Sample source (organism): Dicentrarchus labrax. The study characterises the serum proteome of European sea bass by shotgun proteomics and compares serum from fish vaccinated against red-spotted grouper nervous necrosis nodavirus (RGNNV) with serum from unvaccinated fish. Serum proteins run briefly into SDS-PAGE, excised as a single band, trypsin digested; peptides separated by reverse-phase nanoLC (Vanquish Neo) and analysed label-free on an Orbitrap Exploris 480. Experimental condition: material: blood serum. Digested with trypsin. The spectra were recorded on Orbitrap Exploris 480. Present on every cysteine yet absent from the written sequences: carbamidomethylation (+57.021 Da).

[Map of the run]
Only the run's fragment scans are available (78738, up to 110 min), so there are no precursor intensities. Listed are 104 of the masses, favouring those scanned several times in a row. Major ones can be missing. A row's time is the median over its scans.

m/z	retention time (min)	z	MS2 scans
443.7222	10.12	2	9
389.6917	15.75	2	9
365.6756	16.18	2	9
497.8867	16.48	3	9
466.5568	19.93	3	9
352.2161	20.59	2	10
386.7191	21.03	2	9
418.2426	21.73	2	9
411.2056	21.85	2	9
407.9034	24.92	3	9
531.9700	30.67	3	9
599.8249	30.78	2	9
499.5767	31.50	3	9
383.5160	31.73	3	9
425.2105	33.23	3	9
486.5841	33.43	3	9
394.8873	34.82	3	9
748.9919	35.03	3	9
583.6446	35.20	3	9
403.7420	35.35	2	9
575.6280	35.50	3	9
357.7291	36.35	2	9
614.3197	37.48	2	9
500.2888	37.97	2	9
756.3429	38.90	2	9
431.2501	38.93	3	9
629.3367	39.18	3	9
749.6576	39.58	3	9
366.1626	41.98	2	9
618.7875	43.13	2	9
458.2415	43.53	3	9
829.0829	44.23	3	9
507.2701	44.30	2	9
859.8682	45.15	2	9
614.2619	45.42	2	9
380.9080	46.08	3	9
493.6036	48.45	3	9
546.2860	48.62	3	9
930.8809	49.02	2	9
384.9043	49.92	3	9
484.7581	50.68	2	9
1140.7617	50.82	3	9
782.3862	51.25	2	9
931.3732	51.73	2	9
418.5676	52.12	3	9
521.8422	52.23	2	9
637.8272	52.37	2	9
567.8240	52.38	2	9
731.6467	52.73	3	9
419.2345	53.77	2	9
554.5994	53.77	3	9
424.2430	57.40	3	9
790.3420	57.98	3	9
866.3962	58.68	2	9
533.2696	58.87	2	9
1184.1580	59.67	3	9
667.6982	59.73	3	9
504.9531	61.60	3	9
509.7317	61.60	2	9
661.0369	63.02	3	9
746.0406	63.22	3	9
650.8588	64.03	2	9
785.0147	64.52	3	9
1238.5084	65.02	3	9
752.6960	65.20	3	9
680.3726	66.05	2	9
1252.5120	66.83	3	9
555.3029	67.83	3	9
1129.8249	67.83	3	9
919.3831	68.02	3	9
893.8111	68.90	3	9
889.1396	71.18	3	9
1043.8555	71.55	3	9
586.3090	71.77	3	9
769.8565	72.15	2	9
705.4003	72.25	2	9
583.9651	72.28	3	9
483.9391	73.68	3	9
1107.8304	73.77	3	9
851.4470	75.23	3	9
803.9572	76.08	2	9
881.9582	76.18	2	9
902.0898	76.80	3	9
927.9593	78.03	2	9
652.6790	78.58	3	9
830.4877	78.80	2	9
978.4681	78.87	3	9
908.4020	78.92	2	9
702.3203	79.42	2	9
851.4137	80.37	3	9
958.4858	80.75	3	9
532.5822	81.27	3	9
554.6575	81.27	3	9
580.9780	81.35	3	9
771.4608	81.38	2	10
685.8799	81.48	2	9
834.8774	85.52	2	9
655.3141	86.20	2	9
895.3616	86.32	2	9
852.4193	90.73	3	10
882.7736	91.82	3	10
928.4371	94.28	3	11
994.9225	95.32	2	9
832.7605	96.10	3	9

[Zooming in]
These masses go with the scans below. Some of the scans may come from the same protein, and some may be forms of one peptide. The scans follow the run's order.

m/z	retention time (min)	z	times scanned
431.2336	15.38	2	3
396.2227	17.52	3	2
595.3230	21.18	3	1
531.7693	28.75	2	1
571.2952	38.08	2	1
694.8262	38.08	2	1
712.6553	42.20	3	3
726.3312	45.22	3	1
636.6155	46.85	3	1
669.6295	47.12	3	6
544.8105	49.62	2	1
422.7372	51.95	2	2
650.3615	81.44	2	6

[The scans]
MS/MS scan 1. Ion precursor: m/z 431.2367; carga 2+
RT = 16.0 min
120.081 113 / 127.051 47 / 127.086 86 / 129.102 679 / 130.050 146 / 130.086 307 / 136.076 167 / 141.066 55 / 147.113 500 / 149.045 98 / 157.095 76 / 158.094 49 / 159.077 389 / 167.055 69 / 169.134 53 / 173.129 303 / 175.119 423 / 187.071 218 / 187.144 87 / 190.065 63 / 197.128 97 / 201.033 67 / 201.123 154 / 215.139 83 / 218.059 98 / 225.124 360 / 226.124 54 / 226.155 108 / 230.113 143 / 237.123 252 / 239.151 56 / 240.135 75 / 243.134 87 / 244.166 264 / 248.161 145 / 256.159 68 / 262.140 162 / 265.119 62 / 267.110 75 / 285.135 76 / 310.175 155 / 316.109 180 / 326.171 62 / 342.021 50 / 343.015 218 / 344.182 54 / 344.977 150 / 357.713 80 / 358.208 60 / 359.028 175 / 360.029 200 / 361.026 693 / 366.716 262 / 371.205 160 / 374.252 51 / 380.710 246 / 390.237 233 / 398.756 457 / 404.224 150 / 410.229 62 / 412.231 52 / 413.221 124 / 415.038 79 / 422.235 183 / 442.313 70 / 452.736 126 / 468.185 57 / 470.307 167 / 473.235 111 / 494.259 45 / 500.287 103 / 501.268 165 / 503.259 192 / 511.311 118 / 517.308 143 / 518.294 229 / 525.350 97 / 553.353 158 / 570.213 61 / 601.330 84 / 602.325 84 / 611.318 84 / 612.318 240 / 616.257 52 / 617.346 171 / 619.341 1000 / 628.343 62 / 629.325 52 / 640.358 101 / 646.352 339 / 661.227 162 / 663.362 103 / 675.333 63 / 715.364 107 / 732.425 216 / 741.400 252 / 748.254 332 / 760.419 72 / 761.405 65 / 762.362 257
Peak assignments: 147.113: y1 +K; 262.140: y2 +D; 390.237: y3 +K; 518.294: y4 +Q; 619.341: y5 +T; 310.175: y5++; 732.425: y6 +L; 366.716: y6++; 130.050: b1 +[+42.0106]-S; 243.134: b2 +L; 344.182: b3 +T; 715.364: b6 +QKD; 129.102: y1-H2O; 130.086: y1-NH3; 500.287: y4-H2O; 501.268: y4-NH3; 601.330: y5-H2O; 357.713: y6-H2O++; 225.124: b2-H2O; 326.171: b3-H2O; 215.139: a2; 422.235: p-H2O++; 358.208: TQK internal; 473.235: TQKD internal; 226.124: b2-H2O iso1
Peptide: [+42.0106]-SLTQKDK
Conf.: confident, 99%

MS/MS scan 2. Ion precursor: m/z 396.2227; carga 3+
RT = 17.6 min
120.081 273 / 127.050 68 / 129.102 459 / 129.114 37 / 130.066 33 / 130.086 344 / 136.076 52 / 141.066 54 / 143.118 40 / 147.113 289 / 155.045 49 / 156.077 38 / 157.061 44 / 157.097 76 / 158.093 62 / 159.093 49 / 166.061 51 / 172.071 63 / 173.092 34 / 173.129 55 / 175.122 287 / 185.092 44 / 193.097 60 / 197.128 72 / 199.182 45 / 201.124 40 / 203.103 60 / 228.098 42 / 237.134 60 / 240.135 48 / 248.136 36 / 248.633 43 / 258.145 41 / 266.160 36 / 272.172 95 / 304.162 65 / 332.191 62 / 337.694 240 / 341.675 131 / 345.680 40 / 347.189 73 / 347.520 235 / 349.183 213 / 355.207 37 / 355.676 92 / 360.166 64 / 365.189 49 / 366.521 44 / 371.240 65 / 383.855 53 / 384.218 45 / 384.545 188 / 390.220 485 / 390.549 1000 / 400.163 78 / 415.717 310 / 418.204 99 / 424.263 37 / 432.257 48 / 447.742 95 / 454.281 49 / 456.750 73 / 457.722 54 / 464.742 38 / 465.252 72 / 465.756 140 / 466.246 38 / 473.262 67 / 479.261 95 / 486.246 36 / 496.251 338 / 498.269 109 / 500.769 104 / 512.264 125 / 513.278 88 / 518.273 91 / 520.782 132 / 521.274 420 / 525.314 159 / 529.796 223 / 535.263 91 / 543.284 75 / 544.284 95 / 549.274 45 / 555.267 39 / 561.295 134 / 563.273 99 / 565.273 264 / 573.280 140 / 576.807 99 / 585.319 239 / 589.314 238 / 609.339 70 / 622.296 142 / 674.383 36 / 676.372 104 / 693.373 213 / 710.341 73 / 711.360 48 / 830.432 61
Peak assignments: 147.113: y1 +K; 432.257: y3 +RE; 561.295: y4 +E; 674.383: y5 +L; 337.694: y5++; 529.796: y8++ +QKQ; 513.278: b4; 520.782: b8++; 129.102: y1-H2O; 130.086: y1-NH3; 258.145: y2-H2O; 130.066: y2-NH3++; 543.284: y4-H2O; 496.251: b4-NH3; 248.136: b4-H2O++; 248.633: b4-NH3++; 609.339: b5-NH3; 447.742: b7-NH3++; 512.264: b8-NH3++; 390.220: p-H2O+++; 390.549: p-NH3+++; 129.114: imm R
Peptide: QQKQLEREK
Conf.: confident, 99%

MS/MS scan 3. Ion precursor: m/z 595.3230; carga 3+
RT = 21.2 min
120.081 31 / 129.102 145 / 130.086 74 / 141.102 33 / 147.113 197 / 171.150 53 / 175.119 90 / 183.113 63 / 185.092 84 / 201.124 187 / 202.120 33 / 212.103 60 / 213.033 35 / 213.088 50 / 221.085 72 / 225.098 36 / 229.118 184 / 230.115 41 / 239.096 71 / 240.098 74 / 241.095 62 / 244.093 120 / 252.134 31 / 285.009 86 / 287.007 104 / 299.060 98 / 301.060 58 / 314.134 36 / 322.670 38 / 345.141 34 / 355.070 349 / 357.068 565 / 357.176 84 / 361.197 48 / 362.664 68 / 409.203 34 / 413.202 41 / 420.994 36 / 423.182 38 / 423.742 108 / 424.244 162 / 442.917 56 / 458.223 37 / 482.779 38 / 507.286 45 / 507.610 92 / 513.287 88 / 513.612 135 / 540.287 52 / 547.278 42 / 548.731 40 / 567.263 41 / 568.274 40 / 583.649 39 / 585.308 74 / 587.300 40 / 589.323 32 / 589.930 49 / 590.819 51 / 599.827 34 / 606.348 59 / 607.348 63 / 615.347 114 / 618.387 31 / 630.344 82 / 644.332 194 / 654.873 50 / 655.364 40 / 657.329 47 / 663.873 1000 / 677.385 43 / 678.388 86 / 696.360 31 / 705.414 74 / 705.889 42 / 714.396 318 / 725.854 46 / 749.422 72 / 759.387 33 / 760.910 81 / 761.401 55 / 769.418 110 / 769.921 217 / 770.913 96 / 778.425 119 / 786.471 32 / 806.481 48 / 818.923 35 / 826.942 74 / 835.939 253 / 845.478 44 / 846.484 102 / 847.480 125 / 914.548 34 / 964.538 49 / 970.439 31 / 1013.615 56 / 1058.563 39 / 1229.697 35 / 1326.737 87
Peak assignments: 147.113: y1 +K; 630.344: y6; 914.548: y8 +KR; 1013.615: y9 +V; 1229.697: y11 +SE; 615.347: y11++; 1326.737: y12 +P; 663.873: y12++; 714.396: y13++ +T; 778.425: y14++ +Q; 835.939: y15++ +D; 229.118: b2 +LD; 357.176: b3 +Q; 458.223: b4 +T; 129.102: y1-H2O; 130.086: y1-NH3; 769.418: y7-NH3; 606.348: y11-H2O++; 654.873: y12-H2O++; 655.364: y12-NH3++; 705.889: y13-NH3++; 769.921: y14-NH3++; 826.942: y15-H2O++; 201.124: a2; 589.323: p-H2O+++; 314.134: PSE internal; 345.141: DQT internal; 413.202: PSEV internal
Peptide: LDQTPSEVKRPGETVK
Conf.: confident, 99%

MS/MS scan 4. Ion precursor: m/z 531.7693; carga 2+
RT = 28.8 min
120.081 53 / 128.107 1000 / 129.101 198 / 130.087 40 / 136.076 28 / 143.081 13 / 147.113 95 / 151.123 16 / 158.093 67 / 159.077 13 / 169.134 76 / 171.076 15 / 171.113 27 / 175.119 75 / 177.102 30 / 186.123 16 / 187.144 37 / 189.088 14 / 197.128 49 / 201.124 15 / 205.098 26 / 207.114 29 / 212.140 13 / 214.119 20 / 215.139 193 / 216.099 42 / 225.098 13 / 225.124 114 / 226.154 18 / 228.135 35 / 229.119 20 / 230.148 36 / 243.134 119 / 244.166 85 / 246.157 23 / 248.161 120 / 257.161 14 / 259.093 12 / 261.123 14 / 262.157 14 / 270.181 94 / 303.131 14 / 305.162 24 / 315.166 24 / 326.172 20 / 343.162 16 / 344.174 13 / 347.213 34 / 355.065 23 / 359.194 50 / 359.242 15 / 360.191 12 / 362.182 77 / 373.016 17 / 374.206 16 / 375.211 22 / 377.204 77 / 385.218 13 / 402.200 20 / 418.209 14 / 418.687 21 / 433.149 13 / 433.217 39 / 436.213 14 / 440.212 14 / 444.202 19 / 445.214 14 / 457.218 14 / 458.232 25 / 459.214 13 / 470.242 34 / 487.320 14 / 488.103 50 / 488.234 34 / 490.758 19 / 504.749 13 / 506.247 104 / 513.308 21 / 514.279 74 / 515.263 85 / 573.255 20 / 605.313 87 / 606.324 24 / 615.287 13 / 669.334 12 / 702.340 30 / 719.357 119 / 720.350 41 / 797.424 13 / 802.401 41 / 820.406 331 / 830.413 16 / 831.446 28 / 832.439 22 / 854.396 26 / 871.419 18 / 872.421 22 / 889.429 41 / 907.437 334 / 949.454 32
Peak assignments: -
Peptide: no peptide assigned

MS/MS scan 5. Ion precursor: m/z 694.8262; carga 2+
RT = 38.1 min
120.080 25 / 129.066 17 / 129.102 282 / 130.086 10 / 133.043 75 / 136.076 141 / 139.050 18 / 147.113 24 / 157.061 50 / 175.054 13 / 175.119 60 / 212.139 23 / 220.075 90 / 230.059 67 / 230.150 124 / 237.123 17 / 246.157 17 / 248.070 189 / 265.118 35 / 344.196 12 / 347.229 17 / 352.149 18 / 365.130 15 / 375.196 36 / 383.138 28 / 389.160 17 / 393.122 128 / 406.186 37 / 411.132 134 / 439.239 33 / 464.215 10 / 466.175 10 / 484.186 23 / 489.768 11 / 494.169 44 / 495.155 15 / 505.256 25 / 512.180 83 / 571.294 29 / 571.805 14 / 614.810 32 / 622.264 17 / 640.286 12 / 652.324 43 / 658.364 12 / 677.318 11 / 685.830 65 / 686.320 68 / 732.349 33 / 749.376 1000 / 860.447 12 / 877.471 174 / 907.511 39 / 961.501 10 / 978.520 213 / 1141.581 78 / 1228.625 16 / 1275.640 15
Peak assignments: 175.119: y1 +R; 246.157: y2 +A; 406.186: y3 +C; 505.256: y4 +V; 652.324: y5 +F; 749.376: y6 +P; 375.196: y6++; 877.471: y7 +K; 439.239: y7++; 978.520: y8 +T; 489.768: y8++; 1141.581: y9 +Y; 571.294: y9++; 1228.625: y10 +S; 614.810: y10++; 248.070: b2 +CS; 411.132: b3 +Y; 512.180: b4 +T; 389.160: y3-NH3; 732.349: y6-NH3; 860.447: y7-NH3; 961.501: y8-NH3; 230.059: b2-H2O; 393.122: b3-H2O; 494.169: b4-H2O; 622.264: b5-H2O; 133.043: a1; 220.075: a2; 383.138: a3; 484.186: a4; 212.139: TK-H2O internal; 230.150: TK internal; 237.123: YT-CO internal; 265.118: YT internal; 344.196: PFV internal; 352.149: SYT internal; 120.080: imm F; 136.076: imm Y
Peptide: CSYTKPFVCAR
Conf.: confident, 99%

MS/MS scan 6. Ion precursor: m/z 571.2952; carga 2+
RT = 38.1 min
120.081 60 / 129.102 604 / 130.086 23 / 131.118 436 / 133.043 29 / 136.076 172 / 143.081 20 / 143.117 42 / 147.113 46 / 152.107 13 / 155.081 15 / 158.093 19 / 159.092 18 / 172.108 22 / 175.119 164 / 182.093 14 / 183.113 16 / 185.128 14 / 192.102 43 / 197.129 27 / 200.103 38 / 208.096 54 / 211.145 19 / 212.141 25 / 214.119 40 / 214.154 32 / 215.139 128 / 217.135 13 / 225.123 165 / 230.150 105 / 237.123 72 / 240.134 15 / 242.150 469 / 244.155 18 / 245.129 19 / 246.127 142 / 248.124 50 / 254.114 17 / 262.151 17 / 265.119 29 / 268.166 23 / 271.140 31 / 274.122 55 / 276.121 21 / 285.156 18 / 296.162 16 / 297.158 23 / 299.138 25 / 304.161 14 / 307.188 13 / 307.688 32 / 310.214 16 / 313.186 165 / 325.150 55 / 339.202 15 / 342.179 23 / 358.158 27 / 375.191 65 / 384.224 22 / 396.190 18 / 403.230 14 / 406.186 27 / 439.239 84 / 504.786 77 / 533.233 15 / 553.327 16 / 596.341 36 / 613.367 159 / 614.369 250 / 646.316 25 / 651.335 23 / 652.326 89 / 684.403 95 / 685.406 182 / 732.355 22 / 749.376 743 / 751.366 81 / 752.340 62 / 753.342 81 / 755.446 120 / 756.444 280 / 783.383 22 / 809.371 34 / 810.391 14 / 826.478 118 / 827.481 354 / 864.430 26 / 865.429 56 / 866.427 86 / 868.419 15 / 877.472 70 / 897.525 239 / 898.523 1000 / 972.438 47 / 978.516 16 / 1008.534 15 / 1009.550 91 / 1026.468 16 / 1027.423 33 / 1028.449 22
Compared with scan 5, this peptide measures about 247.06 Da lighter. The peaks in common include that scan's y1, y3, y5, y6, y6++, y7, y7++ and y8. Moved by the same mass: scan 5's b4 to 265.119 (b2 here).
Peak assignments: 175.119: y1 +R; 406.186: y3 +CA; 652.326: y5 +FV; 749.376: y6 +P; 375.191: y6++; 877.472: y7 +K; 439.239: y7++; 978.516: y8 +T; 265.119: b2 +YT; 158.093: y1-NH3; 732.355: y6-NH3; 237.123: a2; 120.081: imm F; 133.043: imm C(cam); 136.076: imm Y
Peptide: YTKPFVCAR
Conf.: confident, 99%

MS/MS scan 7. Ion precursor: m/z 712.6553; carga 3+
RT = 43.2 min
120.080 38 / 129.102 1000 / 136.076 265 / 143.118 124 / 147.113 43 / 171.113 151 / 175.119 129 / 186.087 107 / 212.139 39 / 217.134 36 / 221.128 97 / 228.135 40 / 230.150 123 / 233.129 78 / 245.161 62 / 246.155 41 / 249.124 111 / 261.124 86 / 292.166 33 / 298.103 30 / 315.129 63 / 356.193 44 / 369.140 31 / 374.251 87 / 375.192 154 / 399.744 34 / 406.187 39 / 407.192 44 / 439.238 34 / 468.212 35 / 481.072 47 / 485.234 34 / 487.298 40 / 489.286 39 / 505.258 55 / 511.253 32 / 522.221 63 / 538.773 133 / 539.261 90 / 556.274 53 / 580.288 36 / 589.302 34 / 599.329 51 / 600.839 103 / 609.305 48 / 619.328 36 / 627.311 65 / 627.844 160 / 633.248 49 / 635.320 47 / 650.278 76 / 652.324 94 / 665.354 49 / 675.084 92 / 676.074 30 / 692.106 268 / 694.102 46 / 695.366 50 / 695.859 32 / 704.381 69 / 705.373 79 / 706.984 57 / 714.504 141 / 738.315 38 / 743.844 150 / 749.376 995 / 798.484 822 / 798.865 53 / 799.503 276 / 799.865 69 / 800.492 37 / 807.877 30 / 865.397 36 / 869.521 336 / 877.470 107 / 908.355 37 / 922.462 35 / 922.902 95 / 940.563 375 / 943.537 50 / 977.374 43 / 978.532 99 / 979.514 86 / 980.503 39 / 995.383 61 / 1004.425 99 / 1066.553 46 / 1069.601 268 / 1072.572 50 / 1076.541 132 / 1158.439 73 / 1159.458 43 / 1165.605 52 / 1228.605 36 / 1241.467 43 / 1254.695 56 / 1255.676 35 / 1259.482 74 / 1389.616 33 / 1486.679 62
Peak assignments: -
Peptide: none found

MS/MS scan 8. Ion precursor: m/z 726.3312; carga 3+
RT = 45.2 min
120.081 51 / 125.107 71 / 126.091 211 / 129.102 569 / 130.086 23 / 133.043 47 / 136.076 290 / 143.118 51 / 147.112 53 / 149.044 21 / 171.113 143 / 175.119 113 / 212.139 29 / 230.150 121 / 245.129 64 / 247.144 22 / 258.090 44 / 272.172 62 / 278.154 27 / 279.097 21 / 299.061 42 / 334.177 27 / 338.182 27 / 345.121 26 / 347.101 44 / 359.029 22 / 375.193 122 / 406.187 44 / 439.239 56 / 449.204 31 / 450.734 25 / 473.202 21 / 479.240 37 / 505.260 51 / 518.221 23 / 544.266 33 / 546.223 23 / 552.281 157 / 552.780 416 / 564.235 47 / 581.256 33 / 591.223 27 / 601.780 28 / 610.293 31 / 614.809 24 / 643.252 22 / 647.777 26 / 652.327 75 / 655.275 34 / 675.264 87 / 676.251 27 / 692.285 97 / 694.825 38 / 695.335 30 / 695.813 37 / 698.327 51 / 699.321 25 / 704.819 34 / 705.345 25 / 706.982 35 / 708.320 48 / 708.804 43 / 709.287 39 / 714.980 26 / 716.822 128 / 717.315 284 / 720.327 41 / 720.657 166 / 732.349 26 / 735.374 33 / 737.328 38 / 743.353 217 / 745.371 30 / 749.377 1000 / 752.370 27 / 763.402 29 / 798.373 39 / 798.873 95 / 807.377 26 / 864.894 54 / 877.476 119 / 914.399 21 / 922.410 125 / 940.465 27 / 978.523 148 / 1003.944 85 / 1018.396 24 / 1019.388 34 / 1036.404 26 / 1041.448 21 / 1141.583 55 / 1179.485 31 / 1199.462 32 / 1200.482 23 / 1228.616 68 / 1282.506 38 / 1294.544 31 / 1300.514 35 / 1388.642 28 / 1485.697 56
Against scan 5, this peptide measures about 788.33 Da heavier. The peaks in common include scan 5's y6, y6++, y7, y7++, y8, y9, y10 and y10++. Shifted by that mass: that scan's b2 to 1036.404 (b8 here), b3 to 1199.462 (b9 here), b4 to 1300.514 (b10 here).
Peak assignments: 175.119: y1 +R; 406.187: y3 +CA; 505.260: y4 +V; 652.327: y5 +F; 749.377: y6 +P; 375.193: y6++; 877.476: y7 +K; 439.239: y7++; 978.523: y8 +T; 1141.583: y9 +Y; 1228.616: y10 +S; 614.809: y10++; 1388.642: y11 +C; 694.825: y11++; 1485.697: y12 +P; 743.353: y12++; 807.377: y13++ +Q; 864.894: y14++ +D; 922.410: y15++ +D; 1003.944: y16++ +Y; 171.113: b1 +[+42.0106]-K; 334.177: b2 +Y; 449.204: b3 +D; 564.235: b4 +D; 692.285: b5 +Q; 1036.404: b8 +PCS; 1199.462: b9 +Y; 1300.514: b10 +T; 732.349: y6-NH3; 798.373: y13-H2O++; 798.873: y13-NH3++; 546.223: b4-H2O; 675.264: b5-NH3; 1018.396: b8-H2O; 1019.388: b8-NH3; 1282.506: b10-H2O; 143.118: a1; 720.327: p-H2O+++; 720.657: p-NH3+++; 212.139: TK-H2O internal; 230.150: TK internal; 245.129: PF internal; 247.144: FV internal; 258.090: PC internal; 279.097: YD internal; 345.121: PCS internal; 737.328: PCSYTK internal; 120.081: imm F; 133.043: imm C(cam); 136.076: imm Y
Peptide: [+42.0106]-KYDDQPCSYTKPFVCAR
Conf.: fairly confident, 90%

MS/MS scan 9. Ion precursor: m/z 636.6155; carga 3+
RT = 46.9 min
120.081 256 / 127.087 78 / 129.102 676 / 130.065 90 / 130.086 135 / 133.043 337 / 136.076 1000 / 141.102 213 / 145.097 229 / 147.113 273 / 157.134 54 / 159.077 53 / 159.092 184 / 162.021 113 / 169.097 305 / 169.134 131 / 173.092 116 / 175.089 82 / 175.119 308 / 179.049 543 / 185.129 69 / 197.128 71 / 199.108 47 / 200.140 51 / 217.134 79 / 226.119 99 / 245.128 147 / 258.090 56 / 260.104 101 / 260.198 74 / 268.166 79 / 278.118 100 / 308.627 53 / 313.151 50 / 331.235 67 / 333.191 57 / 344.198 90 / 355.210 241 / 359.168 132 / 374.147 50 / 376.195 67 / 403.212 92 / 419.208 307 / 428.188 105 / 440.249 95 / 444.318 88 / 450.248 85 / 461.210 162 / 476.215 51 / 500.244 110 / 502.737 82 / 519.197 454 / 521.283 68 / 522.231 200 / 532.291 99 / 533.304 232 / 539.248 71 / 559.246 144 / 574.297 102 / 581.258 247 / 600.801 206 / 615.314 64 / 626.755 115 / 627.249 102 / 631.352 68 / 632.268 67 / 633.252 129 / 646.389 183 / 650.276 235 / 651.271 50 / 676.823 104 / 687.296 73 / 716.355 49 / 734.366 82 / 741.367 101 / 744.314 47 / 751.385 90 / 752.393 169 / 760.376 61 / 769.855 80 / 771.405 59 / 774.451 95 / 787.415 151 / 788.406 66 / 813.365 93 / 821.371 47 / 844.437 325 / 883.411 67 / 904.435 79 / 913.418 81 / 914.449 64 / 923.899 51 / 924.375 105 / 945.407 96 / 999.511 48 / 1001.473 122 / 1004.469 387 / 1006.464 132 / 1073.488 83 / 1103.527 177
Peak assignments: 179.049: y1 +C; 278.118: y2 +V; 522.231: y4 +PF; 751.385: y6 +TK; 376.195: y6++; 914.449: y7 +Y; 1001.473: y8 +S; 581.258: y9++ +C; 650.276: b5; 260.104: y2-H2O; 734.366: y6-NH3; 632.268: b5-H2O; 633.252: b5-NH3; 344.198: PFV internal; 120.081: imm F; 133.043: imm C(cam); 136.076: imm Y
Peptide: KYDDQPCSYTKPFVC
Conf.: confident, 99%

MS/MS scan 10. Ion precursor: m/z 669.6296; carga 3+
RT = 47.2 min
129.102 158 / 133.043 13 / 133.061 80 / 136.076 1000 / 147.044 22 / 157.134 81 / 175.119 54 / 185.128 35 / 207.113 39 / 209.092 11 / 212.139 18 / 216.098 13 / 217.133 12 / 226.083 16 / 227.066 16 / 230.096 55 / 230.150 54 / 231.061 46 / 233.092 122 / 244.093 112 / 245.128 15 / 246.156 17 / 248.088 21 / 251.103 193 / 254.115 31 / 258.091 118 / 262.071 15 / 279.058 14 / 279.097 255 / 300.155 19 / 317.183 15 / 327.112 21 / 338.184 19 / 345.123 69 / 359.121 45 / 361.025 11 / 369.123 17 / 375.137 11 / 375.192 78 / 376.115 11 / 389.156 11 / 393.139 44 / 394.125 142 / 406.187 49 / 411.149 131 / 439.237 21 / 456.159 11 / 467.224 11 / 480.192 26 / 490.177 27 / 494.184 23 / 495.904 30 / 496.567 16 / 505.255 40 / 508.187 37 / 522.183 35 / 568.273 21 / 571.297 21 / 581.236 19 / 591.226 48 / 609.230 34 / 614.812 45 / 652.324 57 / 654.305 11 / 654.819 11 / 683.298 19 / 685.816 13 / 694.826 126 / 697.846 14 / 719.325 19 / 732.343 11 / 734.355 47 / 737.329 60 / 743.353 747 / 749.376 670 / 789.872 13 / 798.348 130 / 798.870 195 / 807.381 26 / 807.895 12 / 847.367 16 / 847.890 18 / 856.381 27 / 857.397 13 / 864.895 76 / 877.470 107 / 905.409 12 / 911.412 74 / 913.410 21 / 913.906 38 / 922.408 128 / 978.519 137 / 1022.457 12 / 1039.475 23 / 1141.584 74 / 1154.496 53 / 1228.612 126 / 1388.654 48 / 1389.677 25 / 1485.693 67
Against scan 5, this peptide measures about 618.23 Da heavier. Recurring here: scan 5's y6++, y7, y7++, y8, y9, y9++, y10 and y10++.
Peak assignments: 175.119: y1 +R; 246.156: y2 +A; 406.187: y3 +C; 505.255: y4 +V; 652.324: y5 +F; 749.376: y6 +P; 375.192: y6++; 877.470: y7 +K; 439.237: y7++; 978.519: y8 +T; 1141.584: y9 +Y; 571.297: y9++; 1228.612: y10 +S; 614.812: y10++; 1388.654: y11 +C; 694.826: y11++; 1485.693: y12 +P; 743.353: y12++; 807.381: y13++ +Q; 864.895: y14++ +D; 922.408: y15++ +D; 279.097: b2 +YD; 394.125: b3 +D; 522.183: b4 +Q; 389.156: y3-NH3; 732.343: y6-NH3; 685.816: y11-H2O++; 798.870: y13-NH3++; 856.381: y14-NH3++; 913.410: y15-H2O++; 376.115: b3-H2O; 251.103: a2; 212.139: TK-H2O internal; 216.098: DQ-CO internal; 217.133: PF-CO internal; 230.096: PC-CO internal; 230.150: TK internal; 231.061: DD internal; 244.093: DQ internal; 245.128: PF internal; 258.091: PC internal; 327.112: PCS-H2O internal; 345.123: PCS internal; 359.121: DDQ internal; 508.187: PCSY internal; 609.230: PCSYT internal; 737.329: PCSYTK internal; 133.043: imm C(cam); 136.076: imm Y; 913.906: y15-H2O++ iso1
Peptide: YDDQPCSYTKPFVCAR
Conf.: confident, 99%
Likely also present: ALDQLDDTEYR [z=2] - 185.128: b2; 300.155: b3; 338.184: y2; 467.224: y3; 568.273: y4; 683.298: y5; 911.412: y7; 1039.475: y8; 1154.496: y9

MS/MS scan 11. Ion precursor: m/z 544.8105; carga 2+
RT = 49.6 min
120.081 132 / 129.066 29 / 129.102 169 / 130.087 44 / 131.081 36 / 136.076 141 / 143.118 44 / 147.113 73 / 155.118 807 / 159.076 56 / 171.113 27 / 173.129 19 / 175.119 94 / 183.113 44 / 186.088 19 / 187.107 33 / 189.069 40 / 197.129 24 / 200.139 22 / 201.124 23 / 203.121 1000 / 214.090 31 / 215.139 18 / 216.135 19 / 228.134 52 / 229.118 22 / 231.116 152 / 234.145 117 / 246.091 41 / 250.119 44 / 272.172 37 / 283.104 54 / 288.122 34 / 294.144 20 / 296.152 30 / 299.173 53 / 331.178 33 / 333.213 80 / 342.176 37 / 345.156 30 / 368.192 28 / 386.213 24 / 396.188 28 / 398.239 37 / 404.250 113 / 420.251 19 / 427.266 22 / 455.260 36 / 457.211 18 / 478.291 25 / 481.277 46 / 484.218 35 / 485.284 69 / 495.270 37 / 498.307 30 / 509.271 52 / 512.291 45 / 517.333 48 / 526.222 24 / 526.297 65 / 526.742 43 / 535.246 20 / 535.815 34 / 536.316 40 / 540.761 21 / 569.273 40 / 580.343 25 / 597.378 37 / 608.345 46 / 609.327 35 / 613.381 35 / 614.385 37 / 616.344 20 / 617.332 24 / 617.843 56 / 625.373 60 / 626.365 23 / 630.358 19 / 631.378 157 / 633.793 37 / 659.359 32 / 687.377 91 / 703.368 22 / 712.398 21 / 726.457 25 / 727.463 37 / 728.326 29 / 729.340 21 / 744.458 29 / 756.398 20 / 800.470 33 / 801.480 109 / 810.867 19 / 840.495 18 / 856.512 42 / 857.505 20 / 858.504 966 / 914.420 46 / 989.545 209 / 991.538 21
Peak assignments: 147.113: y1 +K; 234.145: y2 +S; 333.213: y3 +V; 404.250: y4 +A; 517.333: y5 +L; 631.378: y6 +N; 744.458: y7 +I; 801.480: y8 +G; 858.504: y9 +G; 989.545: y10 +M; 495.270: y10++; 231.116: b2 +VM; 345.156: b4 +GG; 129.102: y1-H2O; 130.087: y1-NH3; 216.135: y2-H2O; 726.457: y7-H2O; 840.495: y9-H2O; 203.121: a2; 143.118: GI-CO internal; 171.113: GI internal; 187.107: VS internal; 189.069: MG internal; 200.139: IN-CO internal; 228.134: IN internal; 246.091: MGG internal; 299.173: NLA internal; 342.176: GGIN internal; 398.239: GINL internal
Peptide: VMGGINLAVSK
Conf.: confident, 99%

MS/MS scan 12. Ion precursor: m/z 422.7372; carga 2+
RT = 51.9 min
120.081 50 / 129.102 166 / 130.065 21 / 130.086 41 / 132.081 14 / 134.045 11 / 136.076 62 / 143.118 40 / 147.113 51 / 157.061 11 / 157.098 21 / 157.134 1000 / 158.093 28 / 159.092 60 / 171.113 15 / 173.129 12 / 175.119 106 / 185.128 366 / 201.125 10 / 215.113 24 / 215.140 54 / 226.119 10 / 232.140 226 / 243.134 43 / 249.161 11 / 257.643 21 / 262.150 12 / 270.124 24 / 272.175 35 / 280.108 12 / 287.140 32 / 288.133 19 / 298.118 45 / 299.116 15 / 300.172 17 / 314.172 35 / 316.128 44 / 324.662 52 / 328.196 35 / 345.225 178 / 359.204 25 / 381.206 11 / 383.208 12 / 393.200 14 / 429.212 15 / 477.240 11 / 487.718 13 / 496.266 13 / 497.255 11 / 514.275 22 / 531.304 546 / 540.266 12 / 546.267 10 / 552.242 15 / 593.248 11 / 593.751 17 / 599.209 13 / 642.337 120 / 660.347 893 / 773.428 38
Peak assignments: 175.119: y1 +R; 232.140: y2 +G; 345.225: y3 +I; 531.304: y4 +W; 660.347: y5 +E; 773.428: y6 +L; 185.128: b2 +AL; 314.172: b3 +E; 158.093: y1-NH3; 215.113: y2-NH3; 328.196: y3-NH3; 514.275: y4-NH3; 257.643: y4-NH3++; 642.337: y5-H2O; 157.134: a2; 143.118: IG-CO internal; 171.113: IG internal; 215.140: LE-CO internal; 243.134: LE internal; 272.175: WI-CO internal; 288.133: EW-CO internal; 298.118: EW-H2O internal; 300.172: WI internal; 316.128: EW internal; 429.212: LEW internal; 159.092: imm W
Peptide: ALEWIGR
Conf.: confident, 99%

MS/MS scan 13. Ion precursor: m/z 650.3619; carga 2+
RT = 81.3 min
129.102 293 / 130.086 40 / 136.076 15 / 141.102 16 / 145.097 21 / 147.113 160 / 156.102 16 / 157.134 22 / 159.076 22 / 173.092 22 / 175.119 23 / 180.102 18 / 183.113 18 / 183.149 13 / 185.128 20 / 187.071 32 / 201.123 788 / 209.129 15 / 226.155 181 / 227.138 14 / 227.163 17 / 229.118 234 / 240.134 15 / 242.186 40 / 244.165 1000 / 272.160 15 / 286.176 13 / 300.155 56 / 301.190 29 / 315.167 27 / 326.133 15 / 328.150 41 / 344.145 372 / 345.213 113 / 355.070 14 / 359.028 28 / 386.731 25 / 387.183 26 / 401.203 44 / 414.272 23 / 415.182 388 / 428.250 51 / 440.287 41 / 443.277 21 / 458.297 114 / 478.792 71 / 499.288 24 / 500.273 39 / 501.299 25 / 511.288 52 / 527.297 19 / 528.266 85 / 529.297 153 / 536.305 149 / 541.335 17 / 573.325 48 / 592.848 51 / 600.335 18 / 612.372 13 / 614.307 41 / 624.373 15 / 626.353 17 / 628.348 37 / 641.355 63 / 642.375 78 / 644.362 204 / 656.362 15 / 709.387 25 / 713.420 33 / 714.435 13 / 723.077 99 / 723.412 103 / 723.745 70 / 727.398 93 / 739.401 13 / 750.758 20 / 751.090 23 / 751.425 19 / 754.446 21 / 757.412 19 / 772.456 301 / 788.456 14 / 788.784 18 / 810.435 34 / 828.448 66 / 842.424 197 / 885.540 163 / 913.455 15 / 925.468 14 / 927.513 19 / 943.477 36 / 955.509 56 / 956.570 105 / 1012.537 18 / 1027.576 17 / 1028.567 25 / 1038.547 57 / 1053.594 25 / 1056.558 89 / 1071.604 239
Peak assignments: -
Peptide: none found

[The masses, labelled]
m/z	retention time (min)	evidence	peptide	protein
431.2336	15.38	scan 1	[+42.0106]-SLTQKDK	LA-Hbalpha1 (A0A1L6UZZ9)
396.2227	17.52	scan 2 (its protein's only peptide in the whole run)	QQKQLEREK	Protein FAM107B (A0A8P4GQL6) (rests on one peptide)
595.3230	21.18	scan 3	LDQTPSEVKRPGETVK	Ig-like domain-containing protein (A0A8P4G7U7)
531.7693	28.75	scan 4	unknown	-
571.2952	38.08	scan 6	YTKPFVCAR	C-type lectin domain-containing protein (A0A8P4GFC2)
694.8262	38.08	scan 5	CSYTKPFVCAR	C-type lectin domain-containing protein (A0A8P4GFC2)
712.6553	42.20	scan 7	unknown	-
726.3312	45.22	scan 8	[+42.0106]-KYDDQPCSYTKPFVCAR	C-type lectin domain-containing protein (A0A8P4GFC2)
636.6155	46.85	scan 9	KYDDQPCSYTKPFVC	C-type lectin domain-containing protein (A0A8P4GFC2)
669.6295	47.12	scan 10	YDDQPCSYTKPFVCAR	C-type lectin domain-containing protein (A0A8P4GFC2)
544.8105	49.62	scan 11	VMGGINLAVSK	LA-Hbalpha1 (A0A1L6UZZ9)
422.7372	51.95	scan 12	ALEWIGR	Ig-like domain-containing protein (A0A8P4G7U7)
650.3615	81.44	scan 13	unknown	-

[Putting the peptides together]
- Scans 1 and 11: 2 peptides of LA-Hbalpha1 (A0A1L6UZZ9). These scans cover residues 2-8 and 64-74 of its 143 residues.
- Scans 3 and 12: 2 peptides of Ig-like domain-containing protein (A0A8P4G7U7). These scans cover residues 24-39 and 64-70 of its 156 residues.
- Scans 5, 6, 8, 9 and 10: 5 peptides of C-type lectin domain-containing protein (LOC127363565, A0A8P4GFC2). These scans cover residues 154-170 of its 172 residues.